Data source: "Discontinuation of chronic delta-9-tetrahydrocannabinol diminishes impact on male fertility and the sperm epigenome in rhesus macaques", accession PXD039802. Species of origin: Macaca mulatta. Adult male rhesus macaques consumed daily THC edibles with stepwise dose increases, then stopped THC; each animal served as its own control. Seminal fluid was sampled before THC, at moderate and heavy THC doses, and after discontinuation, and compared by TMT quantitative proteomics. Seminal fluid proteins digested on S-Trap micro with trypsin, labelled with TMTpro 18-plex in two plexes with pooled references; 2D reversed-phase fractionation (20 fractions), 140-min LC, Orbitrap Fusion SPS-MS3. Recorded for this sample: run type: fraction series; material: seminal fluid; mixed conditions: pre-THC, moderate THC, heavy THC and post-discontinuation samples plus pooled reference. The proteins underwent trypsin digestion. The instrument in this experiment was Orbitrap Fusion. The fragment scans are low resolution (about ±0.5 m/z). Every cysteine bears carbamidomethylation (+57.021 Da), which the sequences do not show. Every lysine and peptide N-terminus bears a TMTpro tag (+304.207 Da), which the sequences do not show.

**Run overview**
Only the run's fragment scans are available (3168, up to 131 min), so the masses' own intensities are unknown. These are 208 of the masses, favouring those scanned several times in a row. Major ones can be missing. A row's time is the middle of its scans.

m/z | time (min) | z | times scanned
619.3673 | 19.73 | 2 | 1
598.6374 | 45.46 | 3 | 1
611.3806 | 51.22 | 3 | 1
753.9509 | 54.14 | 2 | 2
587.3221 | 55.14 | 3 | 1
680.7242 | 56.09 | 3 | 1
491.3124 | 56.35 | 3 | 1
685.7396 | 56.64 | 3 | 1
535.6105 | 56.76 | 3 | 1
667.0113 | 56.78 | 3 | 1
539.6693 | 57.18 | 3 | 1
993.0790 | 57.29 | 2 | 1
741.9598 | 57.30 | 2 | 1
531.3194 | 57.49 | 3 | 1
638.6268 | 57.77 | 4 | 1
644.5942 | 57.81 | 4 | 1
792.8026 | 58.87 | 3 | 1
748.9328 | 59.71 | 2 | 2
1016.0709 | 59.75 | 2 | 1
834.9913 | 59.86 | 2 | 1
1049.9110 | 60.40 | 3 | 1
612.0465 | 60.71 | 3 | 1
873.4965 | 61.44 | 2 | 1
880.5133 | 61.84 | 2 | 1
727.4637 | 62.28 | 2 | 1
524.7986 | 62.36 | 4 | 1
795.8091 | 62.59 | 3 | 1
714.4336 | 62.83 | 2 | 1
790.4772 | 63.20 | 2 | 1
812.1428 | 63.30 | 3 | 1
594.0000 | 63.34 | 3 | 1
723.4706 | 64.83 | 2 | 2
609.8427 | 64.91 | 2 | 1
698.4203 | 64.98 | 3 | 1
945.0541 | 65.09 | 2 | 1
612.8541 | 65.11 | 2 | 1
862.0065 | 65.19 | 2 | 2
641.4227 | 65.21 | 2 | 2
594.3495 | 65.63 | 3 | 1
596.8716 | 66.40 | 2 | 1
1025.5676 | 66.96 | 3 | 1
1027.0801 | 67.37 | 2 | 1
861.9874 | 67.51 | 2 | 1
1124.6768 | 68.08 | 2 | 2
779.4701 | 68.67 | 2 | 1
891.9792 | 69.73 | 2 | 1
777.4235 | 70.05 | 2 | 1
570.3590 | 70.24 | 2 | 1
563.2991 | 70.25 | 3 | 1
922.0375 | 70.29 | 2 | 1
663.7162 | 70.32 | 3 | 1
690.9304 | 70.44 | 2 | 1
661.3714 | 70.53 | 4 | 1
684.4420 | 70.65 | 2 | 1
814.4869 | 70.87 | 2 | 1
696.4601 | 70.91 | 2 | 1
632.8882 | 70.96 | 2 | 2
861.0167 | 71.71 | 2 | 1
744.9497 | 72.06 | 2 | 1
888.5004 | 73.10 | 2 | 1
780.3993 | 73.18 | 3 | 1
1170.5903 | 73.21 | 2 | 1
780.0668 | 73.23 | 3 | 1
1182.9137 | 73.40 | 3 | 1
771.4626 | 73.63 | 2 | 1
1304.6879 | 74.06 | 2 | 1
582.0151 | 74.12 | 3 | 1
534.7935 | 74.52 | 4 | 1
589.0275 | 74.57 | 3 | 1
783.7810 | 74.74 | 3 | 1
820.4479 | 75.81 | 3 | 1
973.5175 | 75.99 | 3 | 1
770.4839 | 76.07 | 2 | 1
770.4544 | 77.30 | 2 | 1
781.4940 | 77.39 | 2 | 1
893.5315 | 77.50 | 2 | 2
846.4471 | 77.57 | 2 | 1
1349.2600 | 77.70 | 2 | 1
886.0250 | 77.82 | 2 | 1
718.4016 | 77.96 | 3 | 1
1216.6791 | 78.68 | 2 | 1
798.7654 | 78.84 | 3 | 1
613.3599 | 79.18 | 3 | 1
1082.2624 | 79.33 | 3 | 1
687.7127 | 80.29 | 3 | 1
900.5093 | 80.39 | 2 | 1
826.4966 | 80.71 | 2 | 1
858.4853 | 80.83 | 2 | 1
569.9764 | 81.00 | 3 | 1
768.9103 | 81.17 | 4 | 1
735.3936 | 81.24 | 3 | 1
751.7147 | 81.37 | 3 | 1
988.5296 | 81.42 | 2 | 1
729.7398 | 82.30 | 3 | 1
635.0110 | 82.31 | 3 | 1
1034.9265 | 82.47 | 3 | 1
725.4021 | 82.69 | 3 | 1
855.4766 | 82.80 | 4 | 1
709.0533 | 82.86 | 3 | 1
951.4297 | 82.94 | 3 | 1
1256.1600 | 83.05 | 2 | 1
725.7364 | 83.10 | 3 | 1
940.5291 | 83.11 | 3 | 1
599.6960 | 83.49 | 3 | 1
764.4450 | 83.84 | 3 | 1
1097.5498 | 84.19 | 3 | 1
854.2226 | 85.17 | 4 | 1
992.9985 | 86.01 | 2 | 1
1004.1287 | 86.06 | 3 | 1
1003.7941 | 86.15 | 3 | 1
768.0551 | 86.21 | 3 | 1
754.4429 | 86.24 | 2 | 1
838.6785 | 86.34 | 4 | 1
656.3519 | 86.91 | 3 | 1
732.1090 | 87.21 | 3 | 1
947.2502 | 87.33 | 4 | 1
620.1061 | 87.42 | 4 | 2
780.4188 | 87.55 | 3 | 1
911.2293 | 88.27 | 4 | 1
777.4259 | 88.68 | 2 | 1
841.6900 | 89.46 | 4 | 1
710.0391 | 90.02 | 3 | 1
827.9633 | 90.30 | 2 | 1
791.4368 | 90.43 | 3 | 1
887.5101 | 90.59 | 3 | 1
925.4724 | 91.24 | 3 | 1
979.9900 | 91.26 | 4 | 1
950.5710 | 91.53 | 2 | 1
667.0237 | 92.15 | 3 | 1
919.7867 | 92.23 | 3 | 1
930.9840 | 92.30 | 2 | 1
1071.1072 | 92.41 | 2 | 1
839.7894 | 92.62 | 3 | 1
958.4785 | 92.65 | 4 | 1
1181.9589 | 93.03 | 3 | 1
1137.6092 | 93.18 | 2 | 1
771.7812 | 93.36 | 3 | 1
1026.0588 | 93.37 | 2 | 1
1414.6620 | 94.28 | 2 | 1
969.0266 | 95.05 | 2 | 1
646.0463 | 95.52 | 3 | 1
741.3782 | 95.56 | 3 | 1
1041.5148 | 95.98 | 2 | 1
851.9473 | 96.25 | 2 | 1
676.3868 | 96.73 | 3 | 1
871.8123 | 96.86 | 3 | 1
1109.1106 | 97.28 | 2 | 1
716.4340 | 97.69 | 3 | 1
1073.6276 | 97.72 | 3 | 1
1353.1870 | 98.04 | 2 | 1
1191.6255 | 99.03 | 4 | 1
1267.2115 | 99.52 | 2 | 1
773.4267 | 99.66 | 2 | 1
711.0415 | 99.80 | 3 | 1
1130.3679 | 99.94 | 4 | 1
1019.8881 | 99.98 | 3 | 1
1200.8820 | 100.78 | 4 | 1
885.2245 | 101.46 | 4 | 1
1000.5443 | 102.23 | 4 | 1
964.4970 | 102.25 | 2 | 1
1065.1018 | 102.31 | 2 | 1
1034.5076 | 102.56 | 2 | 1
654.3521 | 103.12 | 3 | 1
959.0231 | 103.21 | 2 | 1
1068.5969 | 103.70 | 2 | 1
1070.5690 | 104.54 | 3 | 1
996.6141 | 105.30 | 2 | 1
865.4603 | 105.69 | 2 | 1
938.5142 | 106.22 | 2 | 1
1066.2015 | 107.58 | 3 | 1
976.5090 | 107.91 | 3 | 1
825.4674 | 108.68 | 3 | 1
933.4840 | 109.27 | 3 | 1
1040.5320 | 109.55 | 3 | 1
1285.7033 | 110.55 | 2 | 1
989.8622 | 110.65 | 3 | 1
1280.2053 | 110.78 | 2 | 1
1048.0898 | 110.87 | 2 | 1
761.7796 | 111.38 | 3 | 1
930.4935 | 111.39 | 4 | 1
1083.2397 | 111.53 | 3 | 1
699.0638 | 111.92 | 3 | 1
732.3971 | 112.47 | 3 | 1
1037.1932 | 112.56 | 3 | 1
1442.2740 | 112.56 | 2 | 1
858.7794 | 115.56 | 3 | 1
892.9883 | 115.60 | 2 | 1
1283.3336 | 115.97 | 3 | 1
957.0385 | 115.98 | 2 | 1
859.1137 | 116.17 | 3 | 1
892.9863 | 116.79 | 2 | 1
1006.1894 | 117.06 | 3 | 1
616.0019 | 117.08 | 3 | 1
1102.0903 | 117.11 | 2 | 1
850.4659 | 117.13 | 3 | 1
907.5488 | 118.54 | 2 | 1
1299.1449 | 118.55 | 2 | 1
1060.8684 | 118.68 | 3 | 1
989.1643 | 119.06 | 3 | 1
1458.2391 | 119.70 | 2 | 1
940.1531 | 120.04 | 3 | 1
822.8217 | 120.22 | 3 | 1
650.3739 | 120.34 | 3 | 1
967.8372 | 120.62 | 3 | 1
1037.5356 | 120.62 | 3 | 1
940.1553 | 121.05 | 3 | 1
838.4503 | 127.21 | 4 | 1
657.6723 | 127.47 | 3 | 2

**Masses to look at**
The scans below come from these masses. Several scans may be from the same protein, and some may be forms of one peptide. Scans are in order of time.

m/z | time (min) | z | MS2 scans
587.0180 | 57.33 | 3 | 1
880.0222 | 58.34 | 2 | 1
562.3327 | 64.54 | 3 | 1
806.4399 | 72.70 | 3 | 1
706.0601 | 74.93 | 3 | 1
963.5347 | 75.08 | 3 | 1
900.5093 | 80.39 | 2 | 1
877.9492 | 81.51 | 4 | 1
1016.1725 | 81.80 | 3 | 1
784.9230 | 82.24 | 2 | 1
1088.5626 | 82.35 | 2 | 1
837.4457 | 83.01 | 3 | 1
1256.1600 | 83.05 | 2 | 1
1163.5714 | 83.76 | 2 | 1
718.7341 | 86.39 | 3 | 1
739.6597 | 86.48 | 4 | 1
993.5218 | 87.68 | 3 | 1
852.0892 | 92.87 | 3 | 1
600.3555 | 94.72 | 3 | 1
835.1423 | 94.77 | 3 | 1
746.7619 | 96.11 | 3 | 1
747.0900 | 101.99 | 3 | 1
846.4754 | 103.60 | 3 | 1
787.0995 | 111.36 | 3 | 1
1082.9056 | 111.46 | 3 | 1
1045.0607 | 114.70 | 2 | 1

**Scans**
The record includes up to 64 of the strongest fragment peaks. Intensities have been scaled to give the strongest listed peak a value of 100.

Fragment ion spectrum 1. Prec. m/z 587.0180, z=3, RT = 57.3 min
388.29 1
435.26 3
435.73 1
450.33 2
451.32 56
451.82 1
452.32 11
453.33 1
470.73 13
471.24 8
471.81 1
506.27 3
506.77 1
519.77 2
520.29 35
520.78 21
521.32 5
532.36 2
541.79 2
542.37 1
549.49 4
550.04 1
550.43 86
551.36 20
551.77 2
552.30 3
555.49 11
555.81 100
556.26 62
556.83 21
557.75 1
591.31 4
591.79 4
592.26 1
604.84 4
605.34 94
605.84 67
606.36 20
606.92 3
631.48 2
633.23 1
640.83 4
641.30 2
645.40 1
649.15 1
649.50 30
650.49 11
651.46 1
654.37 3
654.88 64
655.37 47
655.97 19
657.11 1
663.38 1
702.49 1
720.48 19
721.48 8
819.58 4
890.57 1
Top candidate: THYYAVAVVK
Assignment confidence: 99%
Identified fragments: 435.26 -> b4(2+), 451.32 -> y1, 470.73 -> b5(2+), 520.29 -> b6(2+), 532.36 -> y2-H2O, 550.43 -> y2, 551.36 -> y2 13C, 555.81 -> b7(2+), 605.34 -> b8(2+), 649.50 -> y3, 650.49 -> y3 13C, 654.88 -> b9(2+), 720.48 -> y4, 721.48 -> y4 13C, 819.58 -> y5

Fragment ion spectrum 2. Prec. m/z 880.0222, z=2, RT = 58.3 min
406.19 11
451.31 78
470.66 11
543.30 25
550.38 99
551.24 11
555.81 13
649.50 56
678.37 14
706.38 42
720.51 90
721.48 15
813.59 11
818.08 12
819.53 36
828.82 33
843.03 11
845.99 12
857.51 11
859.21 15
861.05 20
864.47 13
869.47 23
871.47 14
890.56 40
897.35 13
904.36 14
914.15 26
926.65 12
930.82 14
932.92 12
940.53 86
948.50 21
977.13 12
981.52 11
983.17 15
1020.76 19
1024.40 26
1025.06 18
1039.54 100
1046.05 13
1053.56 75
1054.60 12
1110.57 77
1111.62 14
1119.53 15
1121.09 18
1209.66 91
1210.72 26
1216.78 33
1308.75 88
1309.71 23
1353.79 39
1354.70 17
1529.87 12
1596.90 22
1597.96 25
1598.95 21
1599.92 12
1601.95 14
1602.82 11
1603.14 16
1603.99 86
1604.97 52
Same neutral mass as scan 1, in a different charge state. Recurring here: scan 1's b7(2+), y1, y2, y3, y4 and y5.
Top candidate: THYYAVAVVK
Assignment confidence: 99%
Identified fragments: 406.19 -> b1, 451.31 -> y1, 543.30 -> b2, 550.38 -> y2, 551.24 -> y2 13C, 555.81 -> b7(2+), 649.50 -> y3, 678.37 -> a3, 706.38 -> b3, 720.51 -> y4, 721.48 -> y4 13C, 819.53 -> y5, 869.47 -> b4, 890.56 -> y6, 940.53 -> b5, 1039.54 -> b6, 1053.56 -> y7, 1054.60 -> y7 13C, 1110.57 -> b7, 1111.62 -> b7 13C, 1209.66 -> b8, 1210.72 -> b8 13C, 1216.78 -> y8, 1308.75 -> b9, 1309.71 -> b9 13C, 1353.79 -> y9, 1354.70 -> y9 13C

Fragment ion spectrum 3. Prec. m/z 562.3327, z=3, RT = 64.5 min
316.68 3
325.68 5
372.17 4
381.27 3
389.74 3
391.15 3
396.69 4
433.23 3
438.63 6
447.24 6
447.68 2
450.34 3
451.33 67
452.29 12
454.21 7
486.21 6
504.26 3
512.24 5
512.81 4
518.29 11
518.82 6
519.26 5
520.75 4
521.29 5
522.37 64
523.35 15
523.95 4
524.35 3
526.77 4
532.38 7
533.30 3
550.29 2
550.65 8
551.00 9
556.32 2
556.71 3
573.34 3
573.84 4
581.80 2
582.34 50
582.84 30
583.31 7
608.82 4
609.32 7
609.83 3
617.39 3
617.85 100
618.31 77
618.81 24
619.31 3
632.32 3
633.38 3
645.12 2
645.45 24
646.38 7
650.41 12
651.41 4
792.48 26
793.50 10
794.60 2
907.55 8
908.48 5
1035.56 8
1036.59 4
Top candidate: QVLFDQQAK
Assignment confidence: 99%
Identified fragments: 389.74 -> y4(2+), 447.24 -> y5(2+), 451.33 -> y1, 452.29 -> y1 13C, 518.29 -> b6(2+), 520.75 -> y6(2+), 522.37 -> y2, 523.35 -> y2 13C, 532.38 -> b2, 533.30 -> b2 13C, 582.34 -> b7(2+), 617.85 -> b8(2+), 645.45 -> b3, 646.38 -> b3 13C, 650.41 -> y3, 651.41 -> y3 13C, 792.48 -> b4, 793.50 -> b4 13C, 907.55 -> b5, 908.48 -> b5 13C, 1035.56 -> b6, 1036.59 -> b6 13C

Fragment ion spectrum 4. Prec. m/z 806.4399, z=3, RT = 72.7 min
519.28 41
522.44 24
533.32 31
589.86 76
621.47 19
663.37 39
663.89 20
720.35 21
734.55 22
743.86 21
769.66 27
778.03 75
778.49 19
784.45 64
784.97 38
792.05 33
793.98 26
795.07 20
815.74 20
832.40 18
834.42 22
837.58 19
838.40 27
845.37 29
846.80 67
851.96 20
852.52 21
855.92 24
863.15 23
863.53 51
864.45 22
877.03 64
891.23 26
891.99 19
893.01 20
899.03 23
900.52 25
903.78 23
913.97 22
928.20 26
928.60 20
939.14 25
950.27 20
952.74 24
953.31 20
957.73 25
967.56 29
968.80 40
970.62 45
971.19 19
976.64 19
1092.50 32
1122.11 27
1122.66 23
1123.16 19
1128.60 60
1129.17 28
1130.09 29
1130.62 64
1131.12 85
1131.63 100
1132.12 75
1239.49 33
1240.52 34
Top candidate: TKNLLFNDNTECLAR
Assignment confidence: 99%
Identified fragments: 519.28 -> y4, 533.32 -> b4(2+), 589.86 -> b5(2+), 663.37 -> b6(2+), 720.35 -> b7(2+), 778.03 -> b8(2+), 838.40 -> b2, 863.53 -> y7, 864.45 -> y7 13C, 950.27 -> b11(2+), 952.74 -> b3, 1092.50 -> y9, 1122.11 -> b14(2+), 1239.49 -> y10

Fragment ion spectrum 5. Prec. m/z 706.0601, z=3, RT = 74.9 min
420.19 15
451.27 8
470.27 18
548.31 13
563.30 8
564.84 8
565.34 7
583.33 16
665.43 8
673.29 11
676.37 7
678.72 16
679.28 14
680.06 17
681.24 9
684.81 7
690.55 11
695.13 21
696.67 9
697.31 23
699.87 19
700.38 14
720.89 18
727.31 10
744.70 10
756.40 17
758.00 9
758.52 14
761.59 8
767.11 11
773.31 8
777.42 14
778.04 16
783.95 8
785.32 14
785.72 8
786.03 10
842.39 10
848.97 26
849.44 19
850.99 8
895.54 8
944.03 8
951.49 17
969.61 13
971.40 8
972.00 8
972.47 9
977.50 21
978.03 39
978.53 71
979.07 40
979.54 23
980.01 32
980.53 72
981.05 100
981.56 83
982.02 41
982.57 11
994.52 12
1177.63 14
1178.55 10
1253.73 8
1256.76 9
Top candidate: DKSPEFQLFGSPR
Assignment confidence: 90%
Identified fragments: 420.19 -> b1, 470.27 -> b3(2+), 563.30 -> y5, 583.33 -> b5(2+), 676.37 -> y6, 700.38 -> parent-H2O(3+), 720.89 -> b7(2+), 777.42 -> b8(2+), 848.97 -> y12(2+), 850.99 -> b9(2+), 951.49 -> y8, 972.00 -> b12(2+), 1177.63 -> y10, 1178.55 -> y10 13C

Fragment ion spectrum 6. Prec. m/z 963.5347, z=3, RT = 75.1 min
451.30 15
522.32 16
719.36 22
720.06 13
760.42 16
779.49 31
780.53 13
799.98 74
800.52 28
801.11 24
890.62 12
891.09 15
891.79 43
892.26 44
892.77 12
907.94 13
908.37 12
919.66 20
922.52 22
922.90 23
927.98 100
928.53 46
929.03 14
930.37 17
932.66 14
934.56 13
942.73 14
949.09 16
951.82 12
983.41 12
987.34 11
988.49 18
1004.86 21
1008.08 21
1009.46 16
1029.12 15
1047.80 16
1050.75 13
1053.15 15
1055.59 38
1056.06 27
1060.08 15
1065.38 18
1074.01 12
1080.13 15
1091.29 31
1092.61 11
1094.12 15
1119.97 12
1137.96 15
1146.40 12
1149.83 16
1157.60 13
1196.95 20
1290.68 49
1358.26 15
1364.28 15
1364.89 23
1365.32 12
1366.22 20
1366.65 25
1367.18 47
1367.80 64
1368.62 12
Top candidate: DVTVLQNTDGKNTDAWAK
Assignment confidence: 99%
Identified fragments: 451.30 -> y1, 522.32 -> y2, 719.36 -> b4, 779.49 -> y4, 780.53 -> y4 13C, 799.98 -> y9(2+), 890.62 -> b11(2+), 907.94 -> y11(2+), 1029.12 -> y13(2+), 1055.59 -> b14(2+), 1091.29 -> b15(2+), 1157.60 -> b8-H2O, 1290.68 -> b9

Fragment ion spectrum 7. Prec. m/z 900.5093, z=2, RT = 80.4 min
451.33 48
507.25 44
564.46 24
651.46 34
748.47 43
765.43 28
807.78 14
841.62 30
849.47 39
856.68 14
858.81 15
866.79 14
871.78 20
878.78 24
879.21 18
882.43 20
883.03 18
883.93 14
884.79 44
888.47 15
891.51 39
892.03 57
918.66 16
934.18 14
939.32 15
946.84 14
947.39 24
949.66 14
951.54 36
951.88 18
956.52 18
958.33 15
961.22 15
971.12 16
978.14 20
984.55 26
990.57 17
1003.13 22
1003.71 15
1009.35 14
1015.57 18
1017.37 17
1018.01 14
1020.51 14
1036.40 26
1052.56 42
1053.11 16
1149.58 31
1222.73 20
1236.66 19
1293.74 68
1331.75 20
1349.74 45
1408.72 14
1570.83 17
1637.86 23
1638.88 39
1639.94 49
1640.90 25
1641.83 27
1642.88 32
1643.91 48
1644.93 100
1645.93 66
Top candidate: SDAGLTWNSLK
Assignment confidence: 99%
Identified fragments: 451.33 -> y1, 507.25 -> b2, 564.46 -> y2, 651.46 -> y3, 748.47 -> b5, 765.43 -> y4, 849.47 -> b6, 891.51 -> parent-H2O(2+), 951.54 -> y5, 1052.56 -> y6, 1149.58 -> b8, 1222.73 -> y8, 1236.66 -> b9, 1293.74 -> y9, 1331.75 -> b10-H2O, 1349.74 -> b10, 1408.72 -> y10

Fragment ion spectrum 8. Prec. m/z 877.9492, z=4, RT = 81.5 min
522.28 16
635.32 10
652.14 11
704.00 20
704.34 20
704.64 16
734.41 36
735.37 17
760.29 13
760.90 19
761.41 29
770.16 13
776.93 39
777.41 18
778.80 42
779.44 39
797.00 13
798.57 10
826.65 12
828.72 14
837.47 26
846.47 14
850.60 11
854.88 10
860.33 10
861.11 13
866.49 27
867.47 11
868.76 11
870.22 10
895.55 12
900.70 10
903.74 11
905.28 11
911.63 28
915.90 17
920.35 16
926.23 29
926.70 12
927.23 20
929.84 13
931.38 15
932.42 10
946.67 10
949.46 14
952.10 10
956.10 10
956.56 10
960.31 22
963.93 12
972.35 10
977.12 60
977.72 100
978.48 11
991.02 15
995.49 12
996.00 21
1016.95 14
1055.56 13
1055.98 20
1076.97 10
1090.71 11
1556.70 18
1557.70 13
Top candidate: CGLVPVLAENYKPQQSSGPDPNCVDR
Assignment confidence: 90%
Identified fragments: 522.28 -> b2, 635.32 -> b3, 734.41 -> b4, 735.37 -> b4 13C, 760.29 -> y6, 778.80 -> y14(2+), 972.35 -> y8, 977.12 -> b12(2+), 995.49 -> y15(2+), 1076.97 -> y16(2+), 1556.70 -> y14, 1557.70 -> y14 13C

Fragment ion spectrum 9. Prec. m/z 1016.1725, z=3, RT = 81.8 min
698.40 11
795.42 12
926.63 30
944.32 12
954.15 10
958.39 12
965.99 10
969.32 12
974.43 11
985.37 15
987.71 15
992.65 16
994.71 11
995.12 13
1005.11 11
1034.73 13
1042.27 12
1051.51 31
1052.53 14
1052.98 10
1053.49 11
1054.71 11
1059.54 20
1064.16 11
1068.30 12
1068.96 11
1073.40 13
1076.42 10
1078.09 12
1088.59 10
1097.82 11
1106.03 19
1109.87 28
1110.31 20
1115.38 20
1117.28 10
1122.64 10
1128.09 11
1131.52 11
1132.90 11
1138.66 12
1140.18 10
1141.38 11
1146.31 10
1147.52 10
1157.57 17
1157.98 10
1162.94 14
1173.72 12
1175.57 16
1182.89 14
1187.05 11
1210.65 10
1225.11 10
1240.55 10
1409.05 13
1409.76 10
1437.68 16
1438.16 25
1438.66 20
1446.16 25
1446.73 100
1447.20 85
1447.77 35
Top candidate: YVNNYTNSFGGEWSAPDTMKR as its M+1 isotope
Assignment confidence: 98%
Identified fragments: 795.42 -> b4, 958.39 -> b5, 1051.51 -> y6, 1052.53 -> y6 13C, 1059.54 -> b6, 1122.64 -> y7, 1173.72 -> b7, 1446.73 -> b10-H2O

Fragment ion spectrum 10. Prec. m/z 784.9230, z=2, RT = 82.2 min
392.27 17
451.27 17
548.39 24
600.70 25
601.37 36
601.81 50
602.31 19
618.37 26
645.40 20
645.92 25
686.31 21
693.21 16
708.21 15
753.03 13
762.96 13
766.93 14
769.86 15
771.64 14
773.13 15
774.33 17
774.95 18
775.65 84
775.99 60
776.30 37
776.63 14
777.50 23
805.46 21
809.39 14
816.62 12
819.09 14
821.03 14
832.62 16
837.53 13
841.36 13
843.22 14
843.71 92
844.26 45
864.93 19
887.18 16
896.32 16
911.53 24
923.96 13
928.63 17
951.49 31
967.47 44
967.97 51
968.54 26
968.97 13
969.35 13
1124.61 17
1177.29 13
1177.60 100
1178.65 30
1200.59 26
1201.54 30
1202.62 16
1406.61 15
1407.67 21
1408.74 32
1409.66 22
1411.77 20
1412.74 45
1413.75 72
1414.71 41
Top candidate: SPEFQLFGSPR
Assignment confidence: 60%
Identified fragments: 392.27 -> b1, 618.37 -> b3, 775.65 -> parent-H2O(2+), 951.49 -> y8, 1177.60 -> y10, 1178.65 -> y10 13C

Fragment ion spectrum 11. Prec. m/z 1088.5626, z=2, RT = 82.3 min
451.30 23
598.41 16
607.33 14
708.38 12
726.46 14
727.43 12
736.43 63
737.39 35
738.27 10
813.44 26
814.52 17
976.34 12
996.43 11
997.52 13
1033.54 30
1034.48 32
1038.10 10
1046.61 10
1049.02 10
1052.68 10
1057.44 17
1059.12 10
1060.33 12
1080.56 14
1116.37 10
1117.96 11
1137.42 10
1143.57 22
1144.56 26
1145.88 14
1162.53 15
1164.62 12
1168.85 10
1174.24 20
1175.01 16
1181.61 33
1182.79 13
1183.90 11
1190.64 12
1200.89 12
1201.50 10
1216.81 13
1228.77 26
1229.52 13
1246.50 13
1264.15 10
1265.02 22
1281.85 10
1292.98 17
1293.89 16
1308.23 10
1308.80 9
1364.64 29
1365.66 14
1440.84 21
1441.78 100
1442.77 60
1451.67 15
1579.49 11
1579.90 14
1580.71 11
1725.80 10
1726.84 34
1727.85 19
Top candidate: SSQEPYFGYSGAFK
Assignment confidence: 99%
Identified fragments: 451.30 -> y1 or a2, 598.41 -> y2, 607.33 -> b3, 708.38 -> a4 or y4-H2O, 726.46 -> y4, 736.43 -> b4, 737.39 -> b4 13C, 813.44 -> y5, 814.52 -> y5 13C, 996.43 -> b6, 1033.54 -> y7, 1143.57 -> b7, 1440.84 -> y10, 1725.80 -> b13

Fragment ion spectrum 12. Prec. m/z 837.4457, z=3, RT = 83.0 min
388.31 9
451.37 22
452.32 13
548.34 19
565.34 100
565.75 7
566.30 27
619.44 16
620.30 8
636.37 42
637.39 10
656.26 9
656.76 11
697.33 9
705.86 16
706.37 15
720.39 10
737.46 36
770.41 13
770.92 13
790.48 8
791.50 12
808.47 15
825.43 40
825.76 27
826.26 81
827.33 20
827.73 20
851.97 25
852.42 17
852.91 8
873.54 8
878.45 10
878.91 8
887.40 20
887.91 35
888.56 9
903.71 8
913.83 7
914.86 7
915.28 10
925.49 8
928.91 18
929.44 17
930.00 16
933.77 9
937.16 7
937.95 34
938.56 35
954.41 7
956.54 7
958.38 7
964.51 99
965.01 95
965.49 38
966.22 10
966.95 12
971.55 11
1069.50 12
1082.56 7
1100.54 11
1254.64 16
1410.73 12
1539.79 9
Top candidate: FTGSQPFGQGVEYATANK
Assignment confidence: 99%
Identified fragments: 451.37 -> y1, 548.34 -> y2-NH3, 565.34 -> y2, 636.37 -> y3, 637.39 -> y3 13C, 656.76 -> b10(2+), 697.33 -> b4, 705.86 -> b11(2+), 720.39 -> y4-NH3, 737.46 -> y4, 770.41 -> b12(2+), 790.48 -> y5-H2O, 791.50 -> y5-NH3, 808.47 -> y5, 825.43 -> b5, 851.97 -> b13(2+), 878.45 -> b14-H2O(2+), 887.91 -> b14(2+), 928.91 -> b15-H2O(2+), 937.95 -> b15(2+), 954.41 -> y6-NH3, 964.51 -> b16-H2O(2+), 971.55 -> y6, 1069.50 -> b7, 1082.56 -> y7-H2O, 1100.54 -> y7, 1254.64 -> b9, 1410.73 -> b11, 1539.79 -> b12

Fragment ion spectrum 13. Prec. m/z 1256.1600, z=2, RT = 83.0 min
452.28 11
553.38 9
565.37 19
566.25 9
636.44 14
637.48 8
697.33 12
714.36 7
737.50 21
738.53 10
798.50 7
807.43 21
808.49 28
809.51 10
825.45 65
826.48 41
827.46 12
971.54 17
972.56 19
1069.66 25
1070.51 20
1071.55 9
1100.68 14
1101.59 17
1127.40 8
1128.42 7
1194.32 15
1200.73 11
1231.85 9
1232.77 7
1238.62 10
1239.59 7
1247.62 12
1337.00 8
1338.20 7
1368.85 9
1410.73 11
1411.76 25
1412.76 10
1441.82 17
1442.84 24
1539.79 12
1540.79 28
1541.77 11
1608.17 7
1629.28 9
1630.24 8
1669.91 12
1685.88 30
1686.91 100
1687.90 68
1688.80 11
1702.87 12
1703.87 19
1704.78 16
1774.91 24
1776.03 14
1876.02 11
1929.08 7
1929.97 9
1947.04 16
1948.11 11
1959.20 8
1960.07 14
Top candidate: FTGSQ[Deamidated]PFGQGVEYATANK
Assignment confidence: 30%
Next best: FTGSQPFGQ[Deamidated]GVEYATANK (prob. 25%)
The peaks do not settle the modification site.
Identified fragments for the first candidate: 452.28 -> b1, 553.38 -> b2, 565.37 -> y2, 566.25 -> y2 13C, 636.44 -> y3, 697.33 -> b4, 737.50 -> y4, 738.53 -> y4 13C, 798.50 -> a5, 808.49 -> y5 or b5-H2O, 971.54 -> y6, 1100.68 -> y7, 1238.62 -> b9-NH3, 1411.76 -> b11, 1412.76 -> b11 13C, 1441.82 -> y11, 1540.79 -> b12, 1541.77 -> b12 13C, 1685.88 -> y13 or b13-H2O, 1686.91 -> b13-NH3, 1687.90 -> b13-NH3 13C, 1703.87 -> b13, 1704.78 -> b13 13C, 1774.91 -> b14, 1776.03 -> b14 13C, 1876.02 -> b15, 1929.08 -> b16-H2O, 1947.04 -> b16, 1948.11 -> b16 13C

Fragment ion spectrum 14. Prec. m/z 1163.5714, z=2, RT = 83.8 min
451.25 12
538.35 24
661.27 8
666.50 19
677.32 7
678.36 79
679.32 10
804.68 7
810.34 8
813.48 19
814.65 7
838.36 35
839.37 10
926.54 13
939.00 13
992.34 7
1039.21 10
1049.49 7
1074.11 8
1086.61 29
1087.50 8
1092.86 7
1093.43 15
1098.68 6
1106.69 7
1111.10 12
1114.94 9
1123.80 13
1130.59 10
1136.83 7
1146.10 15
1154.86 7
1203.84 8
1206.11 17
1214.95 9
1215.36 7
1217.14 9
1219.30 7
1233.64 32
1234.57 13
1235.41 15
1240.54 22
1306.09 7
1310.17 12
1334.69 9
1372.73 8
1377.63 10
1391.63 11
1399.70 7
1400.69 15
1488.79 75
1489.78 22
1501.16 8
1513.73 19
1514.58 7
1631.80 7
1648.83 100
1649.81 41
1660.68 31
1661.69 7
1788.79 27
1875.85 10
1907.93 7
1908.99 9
Top candidate: NGSDCPGTFCLFQSK
Assignment confidence: 99%
Identified fragments: 451.25 -> y1, 538.35 -> y2, 661.27 -> b4-NH3, 666.50 -> y3, 678.36 -> b4, 679.32 -> b4 13C, 810.34 -> a5, 813.48 -> y4, 814.65 -> y4 13C, 838.36 -> b5, 839.37 -> b5 13C, 926.54 -> y5, 992.34 -> b7, 1086.61 -> y6, 1087.50 -> y6 13C, 1093.43 -> b8, 1233.64 -> y7, 1234.57 -> y7 13C, 1240.54 -> b9, 1334.69 -> y8, 1391.63 -> y9, 1400.69 -> b10, 1488.79 -> y10, 1489.78 -> y10 13C, 1513.73 -> b11, 1514.58 -> b11 13C, 1631.80 -> y11-NH3, 1648.83 -> y11, 1649.81 -> y11 13C, 1660.68 -> b12, 1661.69 -> b12 13C, 1788.79 -> b13, 1875.85 -> b14, 1907.93 -> y14, 1908.99 -> y14 13C

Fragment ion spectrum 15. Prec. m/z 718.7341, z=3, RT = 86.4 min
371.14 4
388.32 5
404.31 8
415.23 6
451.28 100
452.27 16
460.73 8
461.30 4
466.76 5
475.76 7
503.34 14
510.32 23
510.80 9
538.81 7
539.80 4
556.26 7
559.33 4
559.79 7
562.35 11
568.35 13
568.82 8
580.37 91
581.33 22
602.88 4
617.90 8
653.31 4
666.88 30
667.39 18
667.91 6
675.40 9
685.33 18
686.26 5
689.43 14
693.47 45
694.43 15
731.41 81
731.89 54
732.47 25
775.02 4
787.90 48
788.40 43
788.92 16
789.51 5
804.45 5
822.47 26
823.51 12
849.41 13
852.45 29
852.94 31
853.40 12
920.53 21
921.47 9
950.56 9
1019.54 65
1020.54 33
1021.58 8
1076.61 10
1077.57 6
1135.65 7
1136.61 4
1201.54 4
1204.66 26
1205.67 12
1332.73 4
Top candidate: VVWCAVGQQELEK
Assignment confidence: 99%
Identified fragments: 404.31 -> b1, 451.28 -> y1, 452.27 -> y1 13C, 460.73 -> b5(2+), 475.76 -> y5(2+), 503.34 -> b2, 510.32 -> b6(2+), 538.81 -> b7(2+), 559.33 -> y7-H2O(2+), 562.35 -> y2-H2O, 568.35 -> y7(2+), 580.37 -> y2, 581.33 -> y2 13C, 602.88 -> b8(2+), 617.90 -> y8(2+), 653.31 -> y9(2+), 666.88 -> b9(2+), 675.40 -> y3-H2O, 689.43 -> b3, 693.47 -> y3, 694.43 -> y3 13C, 731.41 -> b10(2+), 787.90 -> b11(2+), 804.45 -> y4-H2O, 822.47 -> y4, 823.51 -> y4 13C, 849.41 -> b4, 852.94 -> b12(2+), 920.53 -> b5, 921.47 -> b5 13C, 950.56 -> y5, 1019.54 -> b6, 1020.54 -> b6 13C, 1076.61 -> b7, 1077.57 -> b7 13C, 1135.65 -> y7, 1136.61 -> y7 13C, 1204.66 -> b8, 1205.67 -> b8 13C, 1332.73 -> b9

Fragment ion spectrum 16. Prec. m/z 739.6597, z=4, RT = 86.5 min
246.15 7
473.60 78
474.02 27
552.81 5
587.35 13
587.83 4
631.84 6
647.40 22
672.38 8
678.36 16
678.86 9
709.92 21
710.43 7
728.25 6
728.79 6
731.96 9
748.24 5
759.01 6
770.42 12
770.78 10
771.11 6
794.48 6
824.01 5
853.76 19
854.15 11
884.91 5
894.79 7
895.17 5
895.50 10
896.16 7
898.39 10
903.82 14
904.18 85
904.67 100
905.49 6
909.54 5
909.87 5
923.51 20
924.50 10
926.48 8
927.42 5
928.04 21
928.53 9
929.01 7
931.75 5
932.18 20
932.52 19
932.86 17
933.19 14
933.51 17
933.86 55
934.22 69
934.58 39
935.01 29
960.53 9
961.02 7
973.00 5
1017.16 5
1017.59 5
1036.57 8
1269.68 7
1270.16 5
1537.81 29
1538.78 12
Top candidate: LNDFELLCLDGTRKPVTEAR
Assignment confidence: 99%
Identified fragments: 246.15 -> y2, 473.60 -> y10(3+), 552.81 -> y7(2+), 647.40 -> b3, 672.38 -> y6, 709.92 -> y10(2+), 770.42 -> y17(3+), 794.48 -> b4, 824.01 -> y12(2+), 895.17 -> y13-H2O(2+), 904.18 -> y13(2+), 923.51 -> b5, 924.50 -> b5 13C, 926.48 -> b13(2+), 928.04 -> b19(3+), 960.53 -> y14(2+), 1017.16 -> y15(2+), 1036.57 -> b6, 1269.68 -> y19(2+), 1537.81 -> b10, 1538.78 -> b10 13C

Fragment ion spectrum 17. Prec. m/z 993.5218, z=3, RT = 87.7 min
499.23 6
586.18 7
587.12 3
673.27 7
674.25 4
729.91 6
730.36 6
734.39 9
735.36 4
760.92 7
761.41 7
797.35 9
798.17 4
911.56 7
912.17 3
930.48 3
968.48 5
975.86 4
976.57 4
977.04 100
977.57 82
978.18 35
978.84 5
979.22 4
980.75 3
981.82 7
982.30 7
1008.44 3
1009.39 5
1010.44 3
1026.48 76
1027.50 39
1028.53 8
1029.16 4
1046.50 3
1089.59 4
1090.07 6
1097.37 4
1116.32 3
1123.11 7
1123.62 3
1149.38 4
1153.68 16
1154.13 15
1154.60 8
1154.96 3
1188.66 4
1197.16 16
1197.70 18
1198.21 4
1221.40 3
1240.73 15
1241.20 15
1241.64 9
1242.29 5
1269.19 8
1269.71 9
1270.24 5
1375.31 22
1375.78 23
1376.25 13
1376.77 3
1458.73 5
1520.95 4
Relative to scan 8, this peptide measures about 530.22 Da lighter. The peaks in common include scan 8's b4 and b12(2+). Shifted by that mass, divided by the ion's charge: that scan's y14 to 1026.48 (y10 here), y15(2+) to 729.91 (y11(2+) here).
Top candidate: CGLVPVLAENYKPQQSSGPDPN
Assignment confidence: 99%
Identified fragments: 499.23 -> y5, 586.18 -> y6, 587.12 -> y6 13C, 673.27 -> y7, 674.25 -> y7 13C, 729.91 -> y11(2+), 734.39 -> b4, 735.36 -> b4 13C, 760.92 -> b11(2+), 930.48 -> b6, 977.04 -> b12(2+), 1008.44 -> y10-H2O, 1009.39 -> y10-NH3, 1010.44 -> y10-NH3 13C, 1026.48 -> y10, 1027.50 -> y10 13C, 1089.59 -> b14(2+), 1123.11 -> y18(2+), 1153.68 -> b15(2+), 1197.16 -> b16(2+), 1240.73 -> b17(2+), 1269.19 -> b18(2+), 1375.31 -> b20(2+), 1458.73 -> y11, 1520.95 -> b11

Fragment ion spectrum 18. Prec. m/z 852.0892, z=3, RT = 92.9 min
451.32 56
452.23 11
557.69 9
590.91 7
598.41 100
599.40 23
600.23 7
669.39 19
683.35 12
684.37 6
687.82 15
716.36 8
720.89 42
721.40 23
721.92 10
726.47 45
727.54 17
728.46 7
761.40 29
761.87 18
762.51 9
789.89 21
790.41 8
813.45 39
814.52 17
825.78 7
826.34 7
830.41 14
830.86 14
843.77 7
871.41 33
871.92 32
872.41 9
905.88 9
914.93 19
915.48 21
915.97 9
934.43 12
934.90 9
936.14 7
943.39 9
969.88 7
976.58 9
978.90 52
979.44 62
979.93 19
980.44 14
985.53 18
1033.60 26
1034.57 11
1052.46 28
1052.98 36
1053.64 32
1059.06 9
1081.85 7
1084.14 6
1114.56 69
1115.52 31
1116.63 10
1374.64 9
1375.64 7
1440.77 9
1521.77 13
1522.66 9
Relative to scan 11, the neutral mass is about 378.14 Da heavier. The peaks in common include scan 11's y2, y4, y5, y7 and y10. Shifted by that mass: that scan's b3 to 985.53 (b6 here), b4 to 1114.56 (b7 here), b6 to 1374.64 (b9 here), b7 to 1521.77 (b10 here).
Top candidate: CAFSSQEPYFGYSGAFK
Assignment confidence: 99%
Identified fragments: 451.32 -> y1, 452.23 -> y1 13C, 590.91 -> y8(2+), 598.41 -> y2, 599.40 -> y2 13C, 669.39 -> y3, 683.35 -> b3, 684.37 -> b3 13C, 687.82 -> b9(2+), 720.89 -> y10(2+), 726.47 -> y4, 727.54 -> y4 13C, 761.40 -> b10(2+), 789.89 -> b11(2+), 813.45 -> y5, 814.52 -> y5 13C, 871.41 -> b12(2+), 905.88 -> b13-H2O(2+), 914.93 -> b13(2+), 934.43 -> b14-H2O(2+), 943.39 -> b14(2+), 969.88 -> b15-H2O(2+), 976.58 -> y6, 979.44 -> b15(2+), 985.53 -> b6, 1033.60 -> y7, 1034.57 -> y7 13C, 1052.46 -> b16(2+), 1114.56 -> b7, 1115.52 -> b7 13C, 1374.64 -> b9, 1375.64 -> b9 13C, 1440.77 -> y10, 1521.77 -> b10, 1522.66 -> b10 13C

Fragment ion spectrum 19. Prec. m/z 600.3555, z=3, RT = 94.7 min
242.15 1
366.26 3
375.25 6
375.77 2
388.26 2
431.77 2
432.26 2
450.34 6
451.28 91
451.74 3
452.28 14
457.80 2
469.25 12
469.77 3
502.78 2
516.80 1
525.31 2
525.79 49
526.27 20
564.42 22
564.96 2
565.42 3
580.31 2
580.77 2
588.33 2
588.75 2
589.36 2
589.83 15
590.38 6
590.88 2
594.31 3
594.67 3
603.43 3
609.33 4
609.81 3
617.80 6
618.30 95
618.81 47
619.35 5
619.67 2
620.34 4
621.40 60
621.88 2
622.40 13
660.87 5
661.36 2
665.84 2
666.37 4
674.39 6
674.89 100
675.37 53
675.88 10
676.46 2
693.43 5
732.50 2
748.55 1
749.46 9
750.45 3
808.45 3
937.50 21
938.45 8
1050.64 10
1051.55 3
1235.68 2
Top candidate: FQLN[Deamidated]ELQGLK
Assignment confidence: 98%
Identified fragments: 375.25 -> y4(2+), 451.28 -> y1, 469.25 -> b5(2+), 525.79 -> b6(2+), 564.42 -> y2, 580.31 -> b2, 580.77 -> b7-H2O(2+), 589.83 -> b7(2+), 603.43 -> y3-H2O, 609.33 -> b8-H2O(2+), 618.30 -> b8(2+), 621.40 -> y3, 674.39 -> y9(2+), 675.37 -> b9(2+) or b3-H2O, 693.43 -> b3, 749.46 -> y4, 750.45 -> y4 13C, 808.45 -> b4, 937.50 -> b5, 938.45 -> b5 13C, 1050.64 -> b6, 1051.55 -> b6 13C, 1235.68 -> b8

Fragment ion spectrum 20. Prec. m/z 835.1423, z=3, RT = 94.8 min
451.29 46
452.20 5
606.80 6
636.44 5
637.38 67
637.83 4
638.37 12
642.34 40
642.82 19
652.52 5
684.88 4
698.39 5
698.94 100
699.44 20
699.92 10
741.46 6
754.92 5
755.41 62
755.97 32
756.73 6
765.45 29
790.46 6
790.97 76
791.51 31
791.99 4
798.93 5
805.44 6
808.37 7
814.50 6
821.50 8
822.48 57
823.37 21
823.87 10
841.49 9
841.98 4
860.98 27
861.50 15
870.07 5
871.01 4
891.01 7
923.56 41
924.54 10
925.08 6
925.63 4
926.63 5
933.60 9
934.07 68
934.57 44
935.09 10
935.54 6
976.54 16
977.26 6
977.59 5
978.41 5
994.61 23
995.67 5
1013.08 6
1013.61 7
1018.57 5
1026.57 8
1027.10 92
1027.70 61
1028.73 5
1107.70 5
Top candidate: QHVVSVEEALLATGQWK
Assignment confidence: 99%
Identified fragments: 451.29 -> y1, 452.20 -> y1 13C, 606.80 -> b8(2+), 637.38 -> y2, 642.34 -> b9(2+), 698.94 -> b10(2+), 755.41 -> b11(2+), 765.45 -> y3, 790.97 -> b12(2+), 805.44 -> y4-NH3, 822.48 -> y4, 823.37 -> y4 13C, 841.49 -> b13(2+), 860.98 -> b14-H2O(2+), 870.07 -> b14(2+), 923.56 -> y5, 924.54 -> y5 13C, 934.07 -> b15(2+), 976.54 -> y6-H2O, 994.61 -> y6, 995.67 -> y6 13C, 1027.10 -> b16(2+), 1107.70 -> y7

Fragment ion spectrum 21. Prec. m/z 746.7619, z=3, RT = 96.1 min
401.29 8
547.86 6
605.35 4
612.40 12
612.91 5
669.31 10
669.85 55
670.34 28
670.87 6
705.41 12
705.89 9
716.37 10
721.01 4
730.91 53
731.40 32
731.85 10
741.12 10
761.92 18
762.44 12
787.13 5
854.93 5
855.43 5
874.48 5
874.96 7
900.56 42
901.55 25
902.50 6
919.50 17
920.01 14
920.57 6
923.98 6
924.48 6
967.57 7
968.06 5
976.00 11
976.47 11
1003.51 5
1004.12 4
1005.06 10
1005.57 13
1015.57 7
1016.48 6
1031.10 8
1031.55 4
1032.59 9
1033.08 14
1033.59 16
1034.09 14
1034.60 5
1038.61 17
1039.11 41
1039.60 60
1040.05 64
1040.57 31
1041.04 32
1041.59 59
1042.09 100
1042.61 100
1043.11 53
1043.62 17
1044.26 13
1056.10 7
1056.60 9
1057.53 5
Top candidate: SVNGKEDAIWELLR
Assignment confidence: 99%
Identified fragments: 401.29 -> y3, 547.86 -> b5(2+), 605.35 -> b3, 612.40 -> b6(2+), 669.85 -> b7(2+), 705.41 -> b8(2+), 716.37 -> y5, 741.12 -> parent-H2O(3+), 761.92 -> b9(2+), 854.93 -> b10(2+), 874.48 -> y12(2+), 900.56 -> y7, 901.55 -> y7 13C, 919.50 -> b11(2+), 923.98 -> y13(2+), 976.47 -> b12(2+), 1015.57 -> y8, 1033.08 -> b13(2+)

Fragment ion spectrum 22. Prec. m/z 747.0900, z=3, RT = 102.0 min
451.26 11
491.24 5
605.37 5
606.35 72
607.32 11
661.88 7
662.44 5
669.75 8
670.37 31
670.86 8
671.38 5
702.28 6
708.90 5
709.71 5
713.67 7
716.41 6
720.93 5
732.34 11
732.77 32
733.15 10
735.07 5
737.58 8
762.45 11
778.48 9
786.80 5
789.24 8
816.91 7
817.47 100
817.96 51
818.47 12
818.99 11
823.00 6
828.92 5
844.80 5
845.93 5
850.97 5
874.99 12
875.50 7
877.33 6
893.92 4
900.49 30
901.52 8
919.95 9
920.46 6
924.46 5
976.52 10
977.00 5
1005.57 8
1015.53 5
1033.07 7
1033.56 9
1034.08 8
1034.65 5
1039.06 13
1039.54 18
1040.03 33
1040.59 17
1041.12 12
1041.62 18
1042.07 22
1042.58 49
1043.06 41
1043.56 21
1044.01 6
Compared with scan 21, this peptide measures about 0.98 Da heavier. The peaks in common include that scan's b11(2+), b12(2+), b13(2+), y5, y7 and y8.
Top candidate: SVN[Deamidated]GKEDAIWELLR
Assignment confidence: 95%
Identified fragments: 451.26 -> y7(2+), 491.24 -> b2, 606.35 -> b3, 607.32 -> b3 13C, 670.37 -> b7(2+), 716.41 -> y5, 762.45 -> b9(2+), 789.24 -> y10(2+), 817.47 -> y11(2+), 874.99 -> y12(2+), 900.49 -> y7, 901.52 -> y7 13C, 919.95 -> b11(2+), 976.52 -> b12(2+), 1015.53 -> y8, 1033.56 -> b13(2+)

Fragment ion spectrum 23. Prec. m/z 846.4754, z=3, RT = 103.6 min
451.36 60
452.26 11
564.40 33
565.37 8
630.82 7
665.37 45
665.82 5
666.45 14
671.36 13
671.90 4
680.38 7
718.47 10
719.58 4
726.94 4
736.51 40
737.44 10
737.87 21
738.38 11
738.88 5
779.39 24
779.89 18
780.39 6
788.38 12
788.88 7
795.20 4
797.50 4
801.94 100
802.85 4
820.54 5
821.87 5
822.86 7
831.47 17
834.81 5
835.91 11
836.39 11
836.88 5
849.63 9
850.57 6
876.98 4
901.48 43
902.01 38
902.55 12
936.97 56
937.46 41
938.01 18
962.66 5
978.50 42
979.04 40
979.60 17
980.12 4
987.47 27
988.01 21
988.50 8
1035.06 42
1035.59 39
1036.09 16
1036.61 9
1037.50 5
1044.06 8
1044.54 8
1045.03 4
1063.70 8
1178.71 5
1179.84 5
Top candidate: ICIESEHSVDTLLATLK
Assignment confidence: 99%
Identified fragments: 451.36 -> y1, 452.26 -> y1 13C, 564.40 -> y2, 565.37 -> y2 13C, 665.37 -> y3, 671.36 -> b9-H2O(2+), 680.38 -> b9(2+), 718.47 -> y4-H2O, 719.58 -> y4-H2O 13C, 736.51 -> y4, 737.44 -> y4 13C, 737.87 -> b10(2+), 779.39 -> b11-H2O(2+), 788.38 -> b11(2+), 820.54 -> b4, 831.47 -> y5-H2O, 835.91 -> b12-H2O(2+), 849.63 -> y5, 901.48 -> b13(2+), 936.97 -> b14(2+), 962.66 -> y6, 978.50 -> b15-H2O(2+), 987.47 -> b15(2+), 1035.06 -> b16-H2O(2+), 1044.54 -> b16(2+), 1063.70 -> y7, 1178.71 -> y8, 1179.84 -> y8 13C

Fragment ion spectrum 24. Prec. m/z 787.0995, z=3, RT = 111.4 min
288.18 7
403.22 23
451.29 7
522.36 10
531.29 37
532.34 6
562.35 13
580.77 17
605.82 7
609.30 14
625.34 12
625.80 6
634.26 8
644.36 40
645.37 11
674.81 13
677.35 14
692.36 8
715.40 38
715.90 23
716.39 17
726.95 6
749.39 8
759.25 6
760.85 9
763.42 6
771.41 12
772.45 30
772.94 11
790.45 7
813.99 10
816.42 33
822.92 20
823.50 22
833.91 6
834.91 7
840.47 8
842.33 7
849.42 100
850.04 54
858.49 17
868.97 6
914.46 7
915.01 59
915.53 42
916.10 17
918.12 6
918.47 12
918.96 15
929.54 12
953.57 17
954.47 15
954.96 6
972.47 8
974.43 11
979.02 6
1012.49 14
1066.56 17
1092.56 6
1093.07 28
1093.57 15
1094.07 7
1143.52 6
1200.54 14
Top candidate: IDSGLYLGSGYLTAIQN[Deamidated]LR
Assignment confidence: 90%
Next best: IDSGLYLGSGYLTAIQ[Deamidated]NLR (prob. 5%)
The peaks do not settle the modification site.
Identified fragments for the first candidate: 288.18 -> y2, 403.22 -> y3, 531.29 -> y4, 532.34 -> y4 13C, 562.35 -> b8(2+), 605.82 -> b9(2+), 625.34 -> b10-H2O(2+), 634.26 -> b10(2+), 644.36 -> y5, 645.37 -> y5 13C, 677.35 -> b4, 715.40 -> y6, 715.90 -> b11(2+), 763.42 -> b12-H2O(2+), 772.45 -> b5-H2O or b12(2+), 790.45 -> b5, 813.99 -> b13-H2O(2+), 816.42 -> y7, 822.92 -> b13(2+), 849.42 -> b14-H2O(2+), 858.49 -> b14(2+), 915.01 -> b15(2+), 929.54 -> y8, 953.57 -> b6, 979.02 -> b16(2+), 1066.56 -> b7, 1092.56 -> y9, 1093.07 -> b18(2+)

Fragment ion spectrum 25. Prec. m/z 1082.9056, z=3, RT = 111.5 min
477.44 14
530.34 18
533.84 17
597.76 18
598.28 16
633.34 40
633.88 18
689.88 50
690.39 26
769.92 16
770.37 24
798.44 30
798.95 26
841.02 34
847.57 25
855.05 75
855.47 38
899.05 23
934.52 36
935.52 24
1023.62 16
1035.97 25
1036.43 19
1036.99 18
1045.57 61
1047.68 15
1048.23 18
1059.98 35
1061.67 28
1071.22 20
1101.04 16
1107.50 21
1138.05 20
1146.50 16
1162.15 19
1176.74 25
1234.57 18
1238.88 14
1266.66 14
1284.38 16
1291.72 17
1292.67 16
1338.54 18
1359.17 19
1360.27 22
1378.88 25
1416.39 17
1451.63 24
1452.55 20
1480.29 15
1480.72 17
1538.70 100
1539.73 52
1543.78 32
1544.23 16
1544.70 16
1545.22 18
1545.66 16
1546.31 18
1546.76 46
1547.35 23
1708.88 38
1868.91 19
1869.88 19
Top candidate: TKDLQAICGISCDELSSMVLELR
Assignment confidence: 99%
Identified fragments: 477.44 -> b3(2+), 530.34 -> y4, 533.84 -> b4(2+), 597.76 -> b5(2+), 633.34 -> b6(2+), 689.88 -> b7(2+), 769.92 -> y13(2+) or b8(2+), 798.44 -> b9(2+), 847.57 -> y7, 855.05 -> y15(2+) or b10(2+), 934.52 -> y8, 935.52 -> y8 13C, 1035.97 -> b13(2+), 1047.68 -> y9, 1101.04 -> b14(2+), 1176.74 -> y10, 1291.72 -> y11, 1292.67 -> y11 13C, 1359.17 -> b19(2+), 1378.88 -> b7, 1451.63 -> y12, 1452.55 -> y12 13C, 1480.72 -> b21(2+), 1538.70 -> y13, 1539.73 -> y13 13C, 1708.88 -> y15, 1868.91 -> y16, 1869.88 -> y16 13C

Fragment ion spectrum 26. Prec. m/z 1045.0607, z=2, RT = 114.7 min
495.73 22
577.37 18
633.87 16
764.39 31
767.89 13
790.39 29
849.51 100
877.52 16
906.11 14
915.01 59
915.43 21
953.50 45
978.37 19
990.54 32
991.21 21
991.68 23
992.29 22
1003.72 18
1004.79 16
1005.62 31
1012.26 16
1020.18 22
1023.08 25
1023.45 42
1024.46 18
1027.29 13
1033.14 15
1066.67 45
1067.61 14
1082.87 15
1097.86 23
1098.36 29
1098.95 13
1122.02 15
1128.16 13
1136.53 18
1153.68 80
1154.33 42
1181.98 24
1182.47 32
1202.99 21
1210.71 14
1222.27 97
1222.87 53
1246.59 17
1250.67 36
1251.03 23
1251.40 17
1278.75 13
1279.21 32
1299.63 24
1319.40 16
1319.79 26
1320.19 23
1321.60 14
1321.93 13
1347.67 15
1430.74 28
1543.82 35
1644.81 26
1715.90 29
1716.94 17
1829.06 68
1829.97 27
Compared with scan 24, the neutral mass is about 270.17 Da lighter. Shared peaks include that scan's b5, b6 and b7.
Top candidate: IDSGLYLGSGYLTAIQN
Assignment confidence: 99%
Identified fragments: 790.39 -> b5, 953.50 -> b6, 1023.45 -> y10, 1024.46 -> y10 13C, 1066.67 -> b7, 1067.61 -> b7 13C, 1136.53 -> y11, 1210.71 -> b9, 1299.63 -> y12, 1430.74 -> b11, 1543.82 -> b12, 1644.81 -> b13, 1715.90 -> b14, 1716.94 -> b14 13C, 1829.06 -> b15, 1829.97 -> b15 13C

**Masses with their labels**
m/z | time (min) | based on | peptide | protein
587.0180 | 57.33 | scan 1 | THYYAVAVVK | LTF
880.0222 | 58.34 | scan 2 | THYYAVAVVK | LTF
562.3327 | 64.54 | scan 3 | QVLFDQQAK | LTF
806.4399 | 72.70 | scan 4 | TKNLLFNDNTECLAR | LTF
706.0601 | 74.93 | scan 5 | DKSPEFQLFGSPR | LTF
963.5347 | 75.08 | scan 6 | DVTVLQNTDGKNTDAWAK | LTF
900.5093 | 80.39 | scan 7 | SDAGLTWNSLK | LTF
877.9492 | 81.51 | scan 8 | CGLVPVLAENYKPQQSSGPDPNCVDR | LTF
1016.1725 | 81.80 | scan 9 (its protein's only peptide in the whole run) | YVNNYTNSFGGEWSAPDTMKR as its M+1 isotope | TRIM29 (rests on one peptide)
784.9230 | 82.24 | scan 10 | SPEFQLFGSPR (uncertain) | LTF, if the peptide is right
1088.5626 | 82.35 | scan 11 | SSQEPYFGYSGAFK | LTF
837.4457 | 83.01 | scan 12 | FTGSQPFGQGVEYATANK | THBS1
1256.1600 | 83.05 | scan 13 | FTGSQ[Deamidated]PFGQGVEYATANK (only a guess) | THBS1, if the peptide is right
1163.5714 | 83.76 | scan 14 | NGSDCPGTFCLFQSK | LTF
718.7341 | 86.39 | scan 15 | VVWCAVGQQELEK | LTF
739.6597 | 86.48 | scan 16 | LNDFELLCLDGTRKPVTEAR | LTF
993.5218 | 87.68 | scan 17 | CGLVPVLAENYKPQQSSGPDPN | LTF
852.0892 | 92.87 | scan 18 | CAFSSQEPYFGYSGAFK | LTF
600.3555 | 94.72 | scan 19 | FQLN[Deamidated]ELQGLK | LTF
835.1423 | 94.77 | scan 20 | QHVVSVEEALLATGQWK | THBS1
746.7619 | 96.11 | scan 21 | SVNGKEDAIWELLR | LTF
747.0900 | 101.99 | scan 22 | SVN[Deamidated]GKEDAIWELLR | LTF
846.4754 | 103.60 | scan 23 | ICIESEHSVDTLLATLK | ATOX1
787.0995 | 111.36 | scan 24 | IDSGLYLGSGYLTAIQN[Deamidated]LR (site uncertain) | LTF
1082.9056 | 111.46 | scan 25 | TKDLQAICGISCDELSSMVLELR | THBS1
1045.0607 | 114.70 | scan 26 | IDSGLYLGSGYLTAIQN | LTF

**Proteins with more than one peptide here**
- Scans 1, 2, 3, 4, 5, 6, 7, 8, 11, 14, 15, 16, 17, 18, 19, 21, 22, 24 and 26: 17 peptides of Lactotransferrin (LTF, F7BYZ5). These scans cover residues 109-118, 123-132, 200-216, 278-291, 337-349, 370-388, 401-413, 461-486, 500-510, 603-620, 624-643, 667-675 and 679-708 of its 747 residues. Scan 10 may belong here too.
- Scans 12, 20 and 25: 3 peptides of Thrombospondin-1 (THBS1, F6WIY2). These scans cover residues 138-154, 263-285 and 624-641 of its 1170 residues. Scan 13 may belong here too.